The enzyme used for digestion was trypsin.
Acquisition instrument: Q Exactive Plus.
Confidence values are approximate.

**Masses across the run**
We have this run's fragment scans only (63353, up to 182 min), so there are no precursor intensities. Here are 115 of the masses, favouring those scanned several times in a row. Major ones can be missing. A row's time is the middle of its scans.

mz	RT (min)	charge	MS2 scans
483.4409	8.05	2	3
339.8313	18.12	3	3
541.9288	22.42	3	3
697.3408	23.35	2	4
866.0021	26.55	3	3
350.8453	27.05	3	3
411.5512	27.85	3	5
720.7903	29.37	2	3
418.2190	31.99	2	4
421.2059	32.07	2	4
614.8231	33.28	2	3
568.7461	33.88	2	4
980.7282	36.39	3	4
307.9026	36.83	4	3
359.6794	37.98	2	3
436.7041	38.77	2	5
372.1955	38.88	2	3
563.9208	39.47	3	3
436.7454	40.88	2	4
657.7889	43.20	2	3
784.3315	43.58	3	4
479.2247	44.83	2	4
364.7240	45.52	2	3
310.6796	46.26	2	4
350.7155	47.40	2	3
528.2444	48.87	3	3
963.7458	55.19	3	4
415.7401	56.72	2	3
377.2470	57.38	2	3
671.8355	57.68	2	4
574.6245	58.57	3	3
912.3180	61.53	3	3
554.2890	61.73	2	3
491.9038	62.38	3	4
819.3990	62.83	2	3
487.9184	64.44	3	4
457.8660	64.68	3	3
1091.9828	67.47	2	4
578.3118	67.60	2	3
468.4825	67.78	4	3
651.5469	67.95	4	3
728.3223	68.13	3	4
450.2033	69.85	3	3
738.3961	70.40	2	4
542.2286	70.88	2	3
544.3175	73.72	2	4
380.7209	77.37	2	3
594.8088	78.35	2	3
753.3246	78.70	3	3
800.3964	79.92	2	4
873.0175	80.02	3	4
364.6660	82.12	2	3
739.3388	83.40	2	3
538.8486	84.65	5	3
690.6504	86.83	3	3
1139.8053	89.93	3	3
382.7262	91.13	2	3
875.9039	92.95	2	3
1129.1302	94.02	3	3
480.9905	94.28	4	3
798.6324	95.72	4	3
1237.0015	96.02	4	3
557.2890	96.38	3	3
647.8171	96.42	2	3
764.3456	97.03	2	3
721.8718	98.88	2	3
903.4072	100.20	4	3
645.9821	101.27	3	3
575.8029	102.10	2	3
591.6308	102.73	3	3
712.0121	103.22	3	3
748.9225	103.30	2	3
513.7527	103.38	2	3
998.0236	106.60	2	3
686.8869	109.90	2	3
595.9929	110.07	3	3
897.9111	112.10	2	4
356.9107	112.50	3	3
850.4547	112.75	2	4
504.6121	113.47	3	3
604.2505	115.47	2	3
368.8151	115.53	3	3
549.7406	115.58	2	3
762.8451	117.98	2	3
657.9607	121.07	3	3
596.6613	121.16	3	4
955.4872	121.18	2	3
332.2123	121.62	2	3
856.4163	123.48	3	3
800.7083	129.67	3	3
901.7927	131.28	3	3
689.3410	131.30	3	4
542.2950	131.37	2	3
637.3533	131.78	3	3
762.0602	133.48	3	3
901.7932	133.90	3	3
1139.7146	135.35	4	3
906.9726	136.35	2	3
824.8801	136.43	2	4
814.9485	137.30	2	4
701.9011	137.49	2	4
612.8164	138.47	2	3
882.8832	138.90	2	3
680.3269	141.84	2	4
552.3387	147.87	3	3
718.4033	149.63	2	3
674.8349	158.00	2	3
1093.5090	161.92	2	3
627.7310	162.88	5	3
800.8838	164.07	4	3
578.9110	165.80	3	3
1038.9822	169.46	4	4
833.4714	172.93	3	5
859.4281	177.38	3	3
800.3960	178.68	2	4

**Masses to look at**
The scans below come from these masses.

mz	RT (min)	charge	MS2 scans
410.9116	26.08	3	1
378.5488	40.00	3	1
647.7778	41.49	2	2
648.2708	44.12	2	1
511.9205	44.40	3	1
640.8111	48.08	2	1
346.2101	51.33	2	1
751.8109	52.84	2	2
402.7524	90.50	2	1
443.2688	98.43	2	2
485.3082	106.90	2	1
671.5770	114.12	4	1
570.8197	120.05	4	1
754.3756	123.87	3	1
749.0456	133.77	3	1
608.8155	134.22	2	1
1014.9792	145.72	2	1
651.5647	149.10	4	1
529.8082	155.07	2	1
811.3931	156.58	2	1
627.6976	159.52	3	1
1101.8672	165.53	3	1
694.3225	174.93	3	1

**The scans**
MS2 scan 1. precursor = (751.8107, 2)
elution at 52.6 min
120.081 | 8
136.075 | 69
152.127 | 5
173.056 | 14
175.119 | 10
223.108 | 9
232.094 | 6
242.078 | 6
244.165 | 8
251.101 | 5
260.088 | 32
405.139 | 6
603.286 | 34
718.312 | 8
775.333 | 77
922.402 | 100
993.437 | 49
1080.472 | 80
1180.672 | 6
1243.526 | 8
ID: DGSYSAFGDQNGER
Est. probability: 0.99
Peak identities:
m/z 120.081: immonium F
m/z 136.075: immonium Y
m/z 173.056: b2
m/z 175.119: y1
m/z 223.108: internal SY-CO
m/z 232.094: a3
m/z 242.078: b3-H2O
m/z 251.101: internal SY
m/z 260.088: b3
m/z 405.139: b4-H2O
m/z 603.286: y5
m/z 718.312: y6
m/z 775.333: y7
m/z 922.402: y8
m/z 993.437: y9
m/z 1080.472: y10
m/z 1243.526: y11

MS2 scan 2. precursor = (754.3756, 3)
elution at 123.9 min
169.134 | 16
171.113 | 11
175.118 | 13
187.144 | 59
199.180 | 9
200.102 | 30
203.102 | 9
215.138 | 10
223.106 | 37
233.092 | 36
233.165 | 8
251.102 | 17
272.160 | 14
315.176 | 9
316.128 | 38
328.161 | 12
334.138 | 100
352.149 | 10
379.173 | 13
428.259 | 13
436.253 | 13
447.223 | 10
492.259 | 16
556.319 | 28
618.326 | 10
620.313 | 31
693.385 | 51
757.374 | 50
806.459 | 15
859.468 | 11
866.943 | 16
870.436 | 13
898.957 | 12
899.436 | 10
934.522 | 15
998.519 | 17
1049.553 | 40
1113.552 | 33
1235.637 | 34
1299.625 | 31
ID: YSTIGLAQQWDQLHQLGM(ox)R
Est. probability: 0.99
Peak identities:
m/z 171.113: internal IG
m/z 175.118: y1
m/z 187.144: internal TI-CO
m/z 200.102: internal AQ
m/z 215.138: internal TI
m/z 223.106: a2
m/z 233.092: b2-H2O
m/z 251.102: b2
m/z 272.160: internal TIG
m/z 315.176: y3-CH4SO
m/z 328.161: internal AQQ
m/z 334.138: b3-H2O
m/z 352.149: b3
m/z 379.173: y3
m/z 428.259: y4-CH4SO
m/z 447.223: b4-H2O
m/z 492.259: y4
m/z 556.319: y5-CH4SO
m/z 620.313: y5
m/z 757.374: y6
m/z 806.459: y7-CH4SO
m/z 866.943: y15-CH4SO²⁺
m/z 870.436: y14²⁺
m/z 898.957: y15²⁺
m/z 934.522: y8-CH4SO
m/z 998.519: y8
m/z 1049.553: y9-CH4SO
m/z 1113.552: y9
m/z 1299.625: y10

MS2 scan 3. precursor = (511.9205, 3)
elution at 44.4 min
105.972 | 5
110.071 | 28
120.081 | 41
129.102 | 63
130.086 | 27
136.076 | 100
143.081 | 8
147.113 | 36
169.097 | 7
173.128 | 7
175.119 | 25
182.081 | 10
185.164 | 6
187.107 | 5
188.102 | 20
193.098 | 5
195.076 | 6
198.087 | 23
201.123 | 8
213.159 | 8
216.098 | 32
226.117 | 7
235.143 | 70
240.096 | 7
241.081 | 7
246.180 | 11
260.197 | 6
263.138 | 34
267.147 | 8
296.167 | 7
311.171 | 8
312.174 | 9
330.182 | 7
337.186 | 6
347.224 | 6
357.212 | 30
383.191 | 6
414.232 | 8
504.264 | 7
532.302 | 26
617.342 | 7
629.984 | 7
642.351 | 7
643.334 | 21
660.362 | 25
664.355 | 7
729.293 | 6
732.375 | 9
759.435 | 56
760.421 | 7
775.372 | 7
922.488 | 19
ID: no peptide assigned

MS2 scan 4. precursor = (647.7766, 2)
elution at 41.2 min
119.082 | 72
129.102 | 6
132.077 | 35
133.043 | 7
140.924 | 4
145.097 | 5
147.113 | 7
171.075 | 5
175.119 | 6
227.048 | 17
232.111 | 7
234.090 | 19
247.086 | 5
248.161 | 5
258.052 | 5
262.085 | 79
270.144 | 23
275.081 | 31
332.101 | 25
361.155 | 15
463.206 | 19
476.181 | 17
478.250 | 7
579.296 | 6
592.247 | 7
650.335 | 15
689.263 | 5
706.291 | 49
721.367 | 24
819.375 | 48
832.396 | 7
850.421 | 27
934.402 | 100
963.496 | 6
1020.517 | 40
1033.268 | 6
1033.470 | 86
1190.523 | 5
ID: TC(cam)VDINEC(cam)QR
Est. probability: 0.99
Peak identities:
m/z 133.043: immonium C(cam)
m/z 175.119: y1
m/z 234.090: a2
m/z 262.085: b2
m/z 361.155: b3
m/z 463.206: y3
m/z 476.181: b4
m/z 592.247: y4
m/z 689.263: y5-NH3
m/z 706.291: y5
m/z 819.375: y6
m/z 934.402: y7
m/z 1033.470: y8

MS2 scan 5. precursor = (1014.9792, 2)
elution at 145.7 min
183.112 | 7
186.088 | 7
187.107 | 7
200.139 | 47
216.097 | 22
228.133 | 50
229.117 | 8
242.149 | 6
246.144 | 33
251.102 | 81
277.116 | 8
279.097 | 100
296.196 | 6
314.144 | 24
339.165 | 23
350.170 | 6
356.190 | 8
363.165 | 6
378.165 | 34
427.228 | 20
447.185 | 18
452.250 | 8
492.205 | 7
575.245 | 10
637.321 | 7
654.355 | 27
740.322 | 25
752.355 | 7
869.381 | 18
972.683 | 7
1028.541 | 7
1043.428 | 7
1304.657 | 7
ID: DYVSQFESSSLGQQLNLN
Est. probability: 0.90
Peak identities:
m/z 186.088: internal GQ
m/z 187.107: internal VS
m/z 216.097: internal SQ
m/z 228.133: y2-H2O
m/z 229.117: y2-NH3
m/z 242.149: internal QL
m/z 246.144: y2
m/z 251.102: a2
m/z 277.116: internal FE
m/z 279.097: b2
m/z 314.144: internal GQQ
m/z 350.170: a3
m/z 356.190: internal QLN
m/z 363.165: internal SQF
m/z 378.165: b3
m/z 427.228: internal LGQQ
m/z 447.185: b4-H2O
m/z 492.205: internal SQFE
m/z 575.245: b5-H2O
m/z 740.322: b6
m/z 1043.428: b9

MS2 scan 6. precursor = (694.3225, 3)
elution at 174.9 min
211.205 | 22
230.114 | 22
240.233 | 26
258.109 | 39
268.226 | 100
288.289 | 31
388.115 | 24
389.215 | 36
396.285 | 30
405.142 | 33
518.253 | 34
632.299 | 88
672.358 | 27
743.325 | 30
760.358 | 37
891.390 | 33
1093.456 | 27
ID: (myr)-GQEM(ox)STQSDMQNENQK
Est. probability: 0.85
Peak identities:
m/z 230.114: internal TQ
m/z 240.233: a1
m/z 258.109: internal QE
m/z 268.226: b1
m/z 389.215: y3
m/z 396.285: b2
m/z 405.142: internal QEM(ox)
m/z 518.253: y4
m/z 632.299: y5
m/z 672.358: b4
m/z 743.325: y6-NH3
m/z 760.358: y6
m/z 891.390: y7
m/z 1093.456: y9

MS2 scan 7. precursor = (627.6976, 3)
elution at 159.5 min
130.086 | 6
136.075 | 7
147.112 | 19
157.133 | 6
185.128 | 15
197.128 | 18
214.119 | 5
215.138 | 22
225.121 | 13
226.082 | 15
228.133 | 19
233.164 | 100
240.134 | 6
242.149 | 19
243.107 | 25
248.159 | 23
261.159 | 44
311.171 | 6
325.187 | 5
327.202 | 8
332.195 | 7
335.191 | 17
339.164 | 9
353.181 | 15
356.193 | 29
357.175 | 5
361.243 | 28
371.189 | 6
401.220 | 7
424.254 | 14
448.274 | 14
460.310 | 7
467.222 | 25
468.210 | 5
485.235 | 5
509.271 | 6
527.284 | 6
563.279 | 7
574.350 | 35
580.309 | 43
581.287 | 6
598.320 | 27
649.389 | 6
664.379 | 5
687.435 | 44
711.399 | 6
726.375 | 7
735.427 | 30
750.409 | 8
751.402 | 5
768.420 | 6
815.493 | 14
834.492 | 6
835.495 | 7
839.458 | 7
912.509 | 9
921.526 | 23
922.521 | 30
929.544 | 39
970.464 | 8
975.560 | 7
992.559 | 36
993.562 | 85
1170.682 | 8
ID: ELQNLIGAINQLNVLTK
Est. probability: 0.99
Peak identities:
m/z 130.086: y1-NH3
m/z 147.112: y1
m/z 215.138: a2
m/z 225.121: b2-H2O
m/z 242.149: internal IGA
m/z 248.159: y2
m/z 327.202: internal LNV
m/z 353.181: b3-H2O
m/z 356.193: internal LQN
m/z 361.243: y3
m/z 371.189: b3
m/z 460.310: y4
m/z 467.222: b4-H2O
m/z 468.210: b4-NH3
m/z 485.235: b4
m/z 574.350: y5
m/z 580.309: b5-H2O
m/z 581.287: b5-NH3
m/z 598.320: b5
m/z 687.435: y6
m/z 711.399: b6
m/z 750.409: b7-H2O
m/z 751.402: b7-NH3
m/z 768.420: b7
m/z 815.493: y7
m/z 839.458: b8
m/z 912.509: y8-NH3
m/z 929.544: y8
m/z 1170.682: y11
Apparently also in the isolation window: FLASVSTVLTSK (2+, m/z 626.86): b2 261.159, b3 332.195, y3 335.191, y4 448.274, y8 834.492, y10 992.559

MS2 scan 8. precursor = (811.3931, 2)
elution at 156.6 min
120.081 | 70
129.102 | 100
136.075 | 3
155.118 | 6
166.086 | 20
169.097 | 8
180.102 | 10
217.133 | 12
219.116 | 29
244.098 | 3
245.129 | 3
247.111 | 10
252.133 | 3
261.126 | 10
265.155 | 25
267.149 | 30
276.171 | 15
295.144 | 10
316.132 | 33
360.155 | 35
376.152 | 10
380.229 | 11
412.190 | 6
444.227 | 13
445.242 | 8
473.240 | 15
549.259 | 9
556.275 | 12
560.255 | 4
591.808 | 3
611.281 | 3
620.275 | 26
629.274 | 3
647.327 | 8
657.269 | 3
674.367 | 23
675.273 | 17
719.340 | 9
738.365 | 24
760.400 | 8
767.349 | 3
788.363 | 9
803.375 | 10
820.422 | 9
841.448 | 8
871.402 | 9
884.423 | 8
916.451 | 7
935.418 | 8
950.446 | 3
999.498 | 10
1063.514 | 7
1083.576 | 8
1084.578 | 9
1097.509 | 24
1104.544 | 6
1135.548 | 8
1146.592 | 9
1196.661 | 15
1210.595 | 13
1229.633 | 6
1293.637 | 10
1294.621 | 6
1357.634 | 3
ID: FFKPAM(ox)PFDLMVY
Est. probability: 0.45
Peak identities:
m/z 120.081: immonium F
m/z 136.075: immonium Y
m/z 267.149: a2
m/z 295.144: b2
m/z 316.132: internal PAM(ox)
m/z 360.155: internal PFD
m/z 412.190: y3
m/z 444.227: internal KPAM(ox)
m/z 473.240: internal PFDL
m/z 549.259: b9²⁺
m/z 560.255: internal PAM(ox)PF
m/z 674.367: b6-CH4SO
m/z 738.365: b6
m/z 884.423: y7
m/z 1097.509: b9
m/z 1135.548: y10-CH4SO
m/z 1146.592: b10-CH4SO
m/z 1210.595: b10

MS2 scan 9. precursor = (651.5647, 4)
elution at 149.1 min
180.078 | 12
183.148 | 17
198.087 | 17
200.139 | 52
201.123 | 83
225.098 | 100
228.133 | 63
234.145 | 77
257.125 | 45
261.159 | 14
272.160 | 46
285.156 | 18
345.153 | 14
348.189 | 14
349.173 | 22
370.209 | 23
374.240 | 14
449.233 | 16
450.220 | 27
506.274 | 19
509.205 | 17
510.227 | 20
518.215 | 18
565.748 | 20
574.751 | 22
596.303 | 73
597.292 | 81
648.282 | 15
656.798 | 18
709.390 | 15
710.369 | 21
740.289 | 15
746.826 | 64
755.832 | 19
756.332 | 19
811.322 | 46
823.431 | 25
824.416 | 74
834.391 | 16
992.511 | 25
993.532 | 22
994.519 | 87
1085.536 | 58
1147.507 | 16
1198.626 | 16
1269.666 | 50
ID: none found

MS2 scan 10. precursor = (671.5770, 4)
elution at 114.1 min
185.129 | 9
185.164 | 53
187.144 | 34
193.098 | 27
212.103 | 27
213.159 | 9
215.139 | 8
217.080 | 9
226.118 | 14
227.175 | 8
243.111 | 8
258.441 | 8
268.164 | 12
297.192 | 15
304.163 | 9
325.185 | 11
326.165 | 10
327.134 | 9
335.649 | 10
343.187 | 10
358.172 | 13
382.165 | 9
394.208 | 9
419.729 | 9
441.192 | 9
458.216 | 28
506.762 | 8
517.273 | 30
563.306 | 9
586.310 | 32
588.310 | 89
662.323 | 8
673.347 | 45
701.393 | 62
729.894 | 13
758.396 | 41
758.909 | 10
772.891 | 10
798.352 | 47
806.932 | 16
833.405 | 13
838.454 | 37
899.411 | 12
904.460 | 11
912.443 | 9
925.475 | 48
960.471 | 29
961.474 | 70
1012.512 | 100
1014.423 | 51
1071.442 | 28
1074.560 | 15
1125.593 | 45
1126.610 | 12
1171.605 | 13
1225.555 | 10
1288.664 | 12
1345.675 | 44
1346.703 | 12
ID: WRDPDQTDGPGLGYLSSHIANVER
Est. probability: 0.99
Peak identities:
m/z 185.129: internal IA
m/z 212.103: internal GPG
m/z 217.080: internal TD
m/z 268.164: internal PGL
m/z 304.163: y2
m/z 325.185: internal GPGL
m/z 326.165: b2-NH3
m/z 327.134: b5-NH3²⁺
m/z 335.649: b5²⁺
m/z 343.187: b2
m/z 419.729: y7²⁺
m/z 441.192: b3-NH3
m/z 458.216: b3
m/z 506.762: y9²⁺
m/z 517.273: y4
m/z 563.306: y10²⁺
m/z 588.310: y5
m/z 673.347: y12²⁺
m/z 701.393: y6
m/z 729.894: y13²⁺
m/z 758.396: y14²⁺
m/z 798.352: b6
m/z 806.932: y15²⁺
m/z 838.454: y7
m/z 899.411: b7
m/z 925.475: y8
m/z 1012.512: y9
m/z 1014.423: b8
m/z 1071.442: b9
m/z 1125.593: y10
m/z 1288.664: y11
m/z 1345.675: y12

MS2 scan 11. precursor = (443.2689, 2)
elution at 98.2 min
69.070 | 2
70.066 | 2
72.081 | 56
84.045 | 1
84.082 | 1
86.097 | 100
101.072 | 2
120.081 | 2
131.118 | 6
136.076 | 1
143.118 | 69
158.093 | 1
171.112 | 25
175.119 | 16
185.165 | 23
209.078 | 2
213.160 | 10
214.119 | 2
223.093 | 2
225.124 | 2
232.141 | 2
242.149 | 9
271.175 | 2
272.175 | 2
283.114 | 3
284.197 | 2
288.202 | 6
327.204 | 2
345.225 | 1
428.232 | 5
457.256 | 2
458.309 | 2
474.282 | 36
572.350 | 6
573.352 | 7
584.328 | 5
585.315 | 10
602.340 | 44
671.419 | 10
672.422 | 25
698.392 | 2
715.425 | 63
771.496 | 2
ID: AVIQWIR
Est. probability: 0.95
Peak identities:
m/z 72.081: immonium V
m/z 84.045: immonium Q-NH3
m/z 86.097: immonium L/I
m/z 101.072: immonium Q
m/z 143.118: a2
m/z 158.093: y1-NH3
m/z 171.112: b2
m/z 175.119: y1
m/z 185.165: internal VI-CO
m/z 213.160: internal VI
m/z 242.149: internal IQ
m/z 271.175: y2-NH3
m/z 284.197: b3
m/z 288.202: y2
m/z 428.232: internal IQW
m/z 457.256: y3-NH3
m/z 474.282: y3
m/z 584.328: y4-H2O
m/z 585.315: y4-NH3
m/z 602.340: y4
m/z 698.392: y5-NH3
m/z 715.425: y5

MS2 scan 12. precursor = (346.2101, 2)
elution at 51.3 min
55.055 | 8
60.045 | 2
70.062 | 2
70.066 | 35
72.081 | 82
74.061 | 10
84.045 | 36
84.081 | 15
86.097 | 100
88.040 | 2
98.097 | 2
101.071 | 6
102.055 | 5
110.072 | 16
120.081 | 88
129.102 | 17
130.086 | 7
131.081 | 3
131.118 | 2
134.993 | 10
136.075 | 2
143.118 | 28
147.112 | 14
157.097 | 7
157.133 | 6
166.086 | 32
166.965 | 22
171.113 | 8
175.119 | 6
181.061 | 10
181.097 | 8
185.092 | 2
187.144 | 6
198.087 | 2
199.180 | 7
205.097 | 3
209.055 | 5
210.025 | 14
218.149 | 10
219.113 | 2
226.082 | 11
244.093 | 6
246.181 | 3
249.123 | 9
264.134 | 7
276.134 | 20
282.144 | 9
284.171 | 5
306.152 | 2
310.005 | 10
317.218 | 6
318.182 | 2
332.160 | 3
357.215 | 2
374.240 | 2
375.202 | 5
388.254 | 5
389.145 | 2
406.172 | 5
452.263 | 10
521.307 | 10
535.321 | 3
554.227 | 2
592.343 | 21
ID: VGFAVAK
Est. probability: 0.99
Peak identities:
m/z 72.081: immonium V
m/z 84.081: immonium K-NH3
m/z 120.081: immonium F
m/z 129.102: a2
m/z 130.086: y1-NH3
m/z 147.112: y1
m/z 157.097: b2
m/z 218.149: y2
m/z 276.134: internal GFA
m/z 317.218: y3
m/z 318.182: internal FAV
m/z 375.202: b4
m/z 388.254: y4
m/z 535.321: y5
m/z 592.343: y6

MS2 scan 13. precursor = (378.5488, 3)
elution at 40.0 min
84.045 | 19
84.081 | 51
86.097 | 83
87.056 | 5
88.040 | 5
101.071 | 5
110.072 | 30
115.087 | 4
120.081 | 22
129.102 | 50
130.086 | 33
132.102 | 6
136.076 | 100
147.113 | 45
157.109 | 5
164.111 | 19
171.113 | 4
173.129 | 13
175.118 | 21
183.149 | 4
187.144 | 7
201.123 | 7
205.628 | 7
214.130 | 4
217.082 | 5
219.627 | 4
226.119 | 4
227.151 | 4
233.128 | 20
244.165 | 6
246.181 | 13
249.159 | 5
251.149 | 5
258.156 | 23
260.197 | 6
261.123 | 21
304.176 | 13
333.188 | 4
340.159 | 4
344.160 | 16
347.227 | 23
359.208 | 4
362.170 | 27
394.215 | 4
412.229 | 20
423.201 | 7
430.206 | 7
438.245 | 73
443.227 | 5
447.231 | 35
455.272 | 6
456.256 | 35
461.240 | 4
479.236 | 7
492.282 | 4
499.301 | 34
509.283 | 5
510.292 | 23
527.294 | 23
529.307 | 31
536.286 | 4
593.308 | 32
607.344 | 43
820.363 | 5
ID: RTPTAPYTVK
Est. probability: 0.99
Peak identities:
m/z 84.081: immonium K-NH3
m/z 129.102: y1-H2O
m/z 130.086: y1-NH3
m/z 136.076: immonium Y
m/z 147.113: y1
m/z 219.627: b4-H2O²⁺
m/z 246.181: y2
m/z 258.156: b2
m/z 304.176: y5²⁺
m/z 344.160: internal PYT-H2O
m/z 347.227: y3
m/z 362.170: internal PYT
m/z 438.245: b4-H2O
m/z 456.256: b4
m/z 461.240: internal PYTV
m/z 492.282: y4-H2O
m/z 499.301: a5
m/z 509.283: b5-H2O
m/z 510.292: y4
m/z 527.294: b5
m/z 607.344: y5

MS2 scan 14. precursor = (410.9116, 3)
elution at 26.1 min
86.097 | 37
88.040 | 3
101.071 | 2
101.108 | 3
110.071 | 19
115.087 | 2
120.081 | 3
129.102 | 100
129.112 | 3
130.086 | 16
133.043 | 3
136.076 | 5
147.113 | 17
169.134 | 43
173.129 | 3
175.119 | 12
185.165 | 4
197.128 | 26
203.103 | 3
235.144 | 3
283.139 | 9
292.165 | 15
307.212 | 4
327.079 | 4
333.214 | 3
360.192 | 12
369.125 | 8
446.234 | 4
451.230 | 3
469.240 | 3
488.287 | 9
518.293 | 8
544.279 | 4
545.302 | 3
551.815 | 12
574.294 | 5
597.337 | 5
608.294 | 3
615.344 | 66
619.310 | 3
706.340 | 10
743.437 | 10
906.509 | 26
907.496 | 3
ID: KPVYKPGQSVK
Est. probability: 0.99
Peak identities:
m/z 101.071: immonium Q
m/z 101.108: a1
m/z 129.102: y1-H2O
m/z 130.086: y1-NH3
m/z 136.076: immonium Y
m/z 147.113: y1
m/z 283.139: internal PGQ
m/z 307.212: b3-H2O
m/z 333.214: y3
m/z 360.192: internal PVY
m/z 469.240: internal PGQSV
m/z 488.287: b4
m/z 518.293: y5
m/z 551.815: y10²⁺
m/z 597.337: y6-H2O
m/z 615.344: y6
m/z 743.437: y7
m/z 906.509: y8

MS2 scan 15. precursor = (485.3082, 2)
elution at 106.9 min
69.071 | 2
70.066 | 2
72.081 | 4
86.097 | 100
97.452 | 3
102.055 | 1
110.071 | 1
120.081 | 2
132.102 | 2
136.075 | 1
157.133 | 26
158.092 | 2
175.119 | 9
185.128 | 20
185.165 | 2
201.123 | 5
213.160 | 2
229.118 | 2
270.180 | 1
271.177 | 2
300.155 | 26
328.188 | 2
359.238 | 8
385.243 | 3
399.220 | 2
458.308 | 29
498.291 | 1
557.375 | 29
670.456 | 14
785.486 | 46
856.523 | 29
ID: IADLVVALR
Est. probability: 0.99
Peak identities:
m/z 72.081: immonium V
m/z 86.097: immonium L/I
m/z 157.133: a2
m/z 158.092: y1-NH3
m/z 175.119: y1
m/z 185.128: b2
m/z 185.165: internal LV-CO
m/z 201.123: internal DL-CO
m/z 213.160: internal LV
m/z 229.118: internal DL
m/z 270.180: internal VVA
m/z 271.177: y2-NH3
m/z 300.155: b3
m/z 328.188: internal DLV
m/z 359.238: y3
m/z 399.220: internal ADLV
m/z 458.308: y4
m/z 557.375: y5
m/z 670.456: y6
m/z 785.486: y7
m/z 856.523: y8

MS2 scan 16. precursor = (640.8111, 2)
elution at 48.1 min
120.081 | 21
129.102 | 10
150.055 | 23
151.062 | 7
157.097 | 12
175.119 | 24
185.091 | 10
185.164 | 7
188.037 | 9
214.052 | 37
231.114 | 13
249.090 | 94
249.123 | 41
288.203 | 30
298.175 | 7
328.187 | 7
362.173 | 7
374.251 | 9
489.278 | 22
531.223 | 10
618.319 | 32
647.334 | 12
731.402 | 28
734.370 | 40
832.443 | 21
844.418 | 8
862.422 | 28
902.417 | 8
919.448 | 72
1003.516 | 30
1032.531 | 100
ID: TM(ox)LGRC(cam)HHPR
Est. probability: 0.80
Peak identities:
m/z 175.119: y1
m/z 185.091: b2-CH4SO
m/z 249.090: b2
m/z 298.175: b3-CH4SO
m/z 362.173: b3
m/z 862.422: y6
m/z 902.417: y7-NH3
m/z 919.448: y7
m/z 1032.531: y8

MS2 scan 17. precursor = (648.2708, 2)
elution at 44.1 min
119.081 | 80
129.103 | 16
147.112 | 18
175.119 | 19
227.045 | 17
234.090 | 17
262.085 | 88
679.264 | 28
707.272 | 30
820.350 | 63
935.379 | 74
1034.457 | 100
Compared with scan 4, the neutral mass is about 0.99 Da heavier. The peaks in common include scan 4's b2 and y1. Moved by the same mass: that scan's y5 to 707.272, y6 to 820.350, y7 to 935.379, y8 to 1034.457.
ID: TC(cam)VDIN(deam)EC(cam)QR
Est. probability: 0.55
Competing matches: TC(cam)VDINEC(cam)Q(deam)R - 0.40
The site of the modification is ambiguous.
Peak identities for the first candidate:
m/z 175.119: y1
m/z 234.090: a2
m/z 262.085: b2
m/z 707.272: y5
m/z 820.350: y6
m/z 935.379: y7
m/z 1034.457: y8

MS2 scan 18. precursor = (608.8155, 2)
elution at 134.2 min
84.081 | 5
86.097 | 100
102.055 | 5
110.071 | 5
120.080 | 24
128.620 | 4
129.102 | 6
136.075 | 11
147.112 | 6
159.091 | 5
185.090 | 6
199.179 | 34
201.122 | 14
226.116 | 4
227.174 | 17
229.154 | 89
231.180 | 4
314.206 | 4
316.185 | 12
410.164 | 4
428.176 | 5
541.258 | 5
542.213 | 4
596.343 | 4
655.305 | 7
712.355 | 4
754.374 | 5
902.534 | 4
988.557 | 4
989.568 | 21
ID: NPDTNIVFSPL
Est. probability: 0.99
Peak identities:
m/z 86.097: immonium L/I
m/z 120.080: immonium F
m/z 185.090: internal SP
m/z 229.154: y2
m/z 316.185: y3
m/z 410.164: b4-H2O
m/z 428.176: b4
m/z 541.258: internal PDTNI
m/z 542.213: b5
m/z 655.305: b6
m/z 754.374: b7

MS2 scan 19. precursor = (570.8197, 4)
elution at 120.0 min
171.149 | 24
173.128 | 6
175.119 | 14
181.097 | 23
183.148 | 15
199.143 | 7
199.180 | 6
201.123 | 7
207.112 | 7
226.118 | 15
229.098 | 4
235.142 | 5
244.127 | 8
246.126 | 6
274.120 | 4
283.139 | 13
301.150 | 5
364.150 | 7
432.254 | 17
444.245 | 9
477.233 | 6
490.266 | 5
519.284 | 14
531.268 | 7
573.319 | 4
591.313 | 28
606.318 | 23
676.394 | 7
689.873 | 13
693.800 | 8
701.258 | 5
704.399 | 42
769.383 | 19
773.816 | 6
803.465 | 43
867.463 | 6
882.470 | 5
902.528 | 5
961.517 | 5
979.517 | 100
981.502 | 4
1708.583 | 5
ID: KVTDFIVVVGDKPIYSSGLSR
Est. probability: 0.99
Peak identities:
m/z 171.149: internal VV-CO
m/z 173.128: internal VT-CO
m/z 175.119: y1
m/z 199.143: internal VV
m/z 201.123: internal VT
m/z 244.127: internal DK
m/z 301.150: internal GDK
m/z 364.150: internal TDF
m/z 432.254: y4
m/z 444.245: b4
m/z 477.233: internal TDFI
m/z 490.266: y9²⁺
m/z 519.284: y5
m/z 591.313: b5
m/z 606.318: y6
m/z 689.873: y13²⁺
m/z 704.399: b6
m/z 769.383: y7
m/z 803.465: b7
m/z 882.470: y8
m/z 902.528: b8
m/z 961.517: y9-H2O
m/z 979.517: y9

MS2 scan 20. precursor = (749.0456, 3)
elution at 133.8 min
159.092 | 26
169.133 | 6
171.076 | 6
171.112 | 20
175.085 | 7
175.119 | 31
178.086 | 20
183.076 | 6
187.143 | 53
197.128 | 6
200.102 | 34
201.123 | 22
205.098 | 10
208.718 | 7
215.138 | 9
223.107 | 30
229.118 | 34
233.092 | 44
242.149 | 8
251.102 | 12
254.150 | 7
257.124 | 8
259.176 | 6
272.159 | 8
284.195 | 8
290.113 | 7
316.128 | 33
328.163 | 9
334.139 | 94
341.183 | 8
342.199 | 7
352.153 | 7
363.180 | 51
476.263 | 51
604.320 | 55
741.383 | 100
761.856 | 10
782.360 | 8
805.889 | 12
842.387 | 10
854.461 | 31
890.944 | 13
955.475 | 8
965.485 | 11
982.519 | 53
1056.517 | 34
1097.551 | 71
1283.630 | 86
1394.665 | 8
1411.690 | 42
Relative to scan 2, the neutral mass is about 15.99 Da lighter. Shared peaks include scan 2's b2, b3 and y1. Shifted by that mass: that scan's y3 to 363.180, y4 to 476.263, y5 to 604.320, y6 to 741.383, y8 to 982.519.
ID: YSTIGLAQQWDQLHQLGMR
Est. probability: 0.99
Peak identities:
m/z 159.092: immonium W
m/z 171.112: internal IG
m/z 175.119: y1
m/z 187.143: internal TI-CO
m/z 197.128: internal TI-H2O
m/z 200.102: internal AQ
m/z 215.138: internal TI
m/z 223.107: a2
m/z 233.092: b2-H2O
m/z 242.149: internal QL
m/z 251.102: b2
m/z 254.150: internal TIG-H2O
m/z 257.124: internal QQ
m/z 272.159: internal TIG
m/z 284.195: internal IGL
m/z 328.163: internal AQQ
m/z 334.139: b3-H2O
m/z 352.153: b3
m/z 363.180: y3
m/z 476.263: y4
m/z 604.320: y5
m/z 741.383: y6
m/z 761.856: y12-NH3²⁺
m/z 805.889: y13²⁺
m/z 854.461: y7
m/z 890.944: y15²⁺
m/z 965.485: y8-NH3
m/z 982.519: y8
m/z 1097.551: y9
m/z 1283.630: y10
m/z 1394.665: y11-NH3
m/z 1411.690: y11

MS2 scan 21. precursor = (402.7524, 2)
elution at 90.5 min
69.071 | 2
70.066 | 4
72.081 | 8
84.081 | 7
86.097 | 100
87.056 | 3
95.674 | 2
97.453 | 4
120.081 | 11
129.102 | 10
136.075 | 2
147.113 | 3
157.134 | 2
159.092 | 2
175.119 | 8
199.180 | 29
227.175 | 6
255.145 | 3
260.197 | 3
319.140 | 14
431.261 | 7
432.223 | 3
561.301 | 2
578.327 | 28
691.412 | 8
ID: ILFGNIK
Est. probability: 0.95
Peak identities:
m/z 84.081: immonium K-NH3
m/z 86.097: immonium L/I
m/z 87.056: immonium N
m/z 120.081: immonium F
m/z 129.102: y1-H2O
m/z 147.113: y1
m/z 199.180: a2
m/z 227.175: b2
m/z 260.197: y2
m/z 319.140: internal FGN
m/z 431.261: b4
m/z 432.223: internal LFGN
m/z 561.301: y5-NH3
m/z 578.327: y5
m/z 691.412: y6

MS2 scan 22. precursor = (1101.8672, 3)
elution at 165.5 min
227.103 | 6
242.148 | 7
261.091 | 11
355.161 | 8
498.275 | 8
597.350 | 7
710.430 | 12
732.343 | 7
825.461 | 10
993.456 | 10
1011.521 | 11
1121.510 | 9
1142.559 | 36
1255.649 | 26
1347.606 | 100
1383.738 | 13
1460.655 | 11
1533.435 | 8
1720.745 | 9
ID: RNNIVLDEGMLQSLMELPEQFNYGMYAK
Est. probability: 0.90
Peak identities:
m/z 227.103: internal PE
m/z 242.148: internal LQ
m/z 261.091: internal ME
m/z 355.161: internal PEQ
m/z 498.275: b4
m/z 597.350: b5
m/z 710.430: b6
m/z 732.343: y6
m/z 825.461: b7
m/z 993.456: y8
m/z 1011.521: b9
m/z 1121.510: y9
m/z 1142.559: b10
m/z 1255.649: b11
m/z 1347.606: y11
m/z 1720.745: y14

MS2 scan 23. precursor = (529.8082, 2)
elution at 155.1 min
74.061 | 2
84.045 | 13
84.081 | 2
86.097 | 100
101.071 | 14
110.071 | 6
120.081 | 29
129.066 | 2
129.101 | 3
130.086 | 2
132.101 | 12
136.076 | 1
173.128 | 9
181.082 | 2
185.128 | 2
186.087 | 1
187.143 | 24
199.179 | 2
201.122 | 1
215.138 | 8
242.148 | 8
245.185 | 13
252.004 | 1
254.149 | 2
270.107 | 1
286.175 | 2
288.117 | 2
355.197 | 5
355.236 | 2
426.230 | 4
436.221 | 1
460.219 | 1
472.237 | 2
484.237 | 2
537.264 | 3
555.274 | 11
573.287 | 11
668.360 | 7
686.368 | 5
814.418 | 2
ID: TLAESALQLL
Est. probability: 0.99
Peak identities:
m/z 74.061: a1
m/z 84.045: immonium E-H2O
m/z 86.097: immonium L/I
m/z 101.071: immonium Q
m/z 132.101: y1
m/z 185.128: internal LA
m/z 187.143: a2
m/z 215.138: b2
m/z 242.148: internal LQ
m/z 245.185: y2
m/z 270.107: internal AES-H2O
m/z 286.175: b3
m/z 288.117: internal AES
m/z 355.236: y3-H2O
m/z 484.237: b5-H2O
m/z 555.274: b6-H2O
m/z 573.287: b6
m/z 668.360: b7-H2O
m/z 686.368: b7

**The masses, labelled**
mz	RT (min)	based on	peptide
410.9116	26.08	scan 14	KPVYKPGQSVK
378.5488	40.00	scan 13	RTPTAPYTVK
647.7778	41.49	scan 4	TC(cam)VDINEC(cam)QR
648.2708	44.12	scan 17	TC(cam)VDIN(deam)EC(cam)QR (site uncertain)
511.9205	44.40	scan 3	unknown
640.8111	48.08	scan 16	TM(ox)LGRC(cam)HHPR (uncertain)
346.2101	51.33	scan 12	VGFAVAK
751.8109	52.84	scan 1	DGSYSAFGDQNGER
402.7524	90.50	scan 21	ILFGNIK
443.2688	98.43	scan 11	AVIQWIR
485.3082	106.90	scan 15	IADLVVALR
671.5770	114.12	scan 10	WRDPDQTDGPGLGYLSSHIANVER
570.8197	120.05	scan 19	KVTDFIVVVGDKPIYSSGLSR
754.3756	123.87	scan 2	YSTIGLAQQWDQLHQLGM(ox)R
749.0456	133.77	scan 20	YSTIGLAQQWDQLHQLGMR
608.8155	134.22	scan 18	NPDTNIVFSPL
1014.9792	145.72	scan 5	DYVSQFESSSLGQQLNLN
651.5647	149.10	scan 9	unknown
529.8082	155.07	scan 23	TLAESALQLL
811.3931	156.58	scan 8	FFKPAM(ox)PFDLMVY (only a guess)
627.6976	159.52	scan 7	ELQNLIGAINQLNVLTK
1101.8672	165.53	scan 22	RNNIVLDEGMLQSLMELPEQFNYGMYAK
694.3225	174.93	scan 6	(myr)-GQEM(ox)STQSDMQNENQK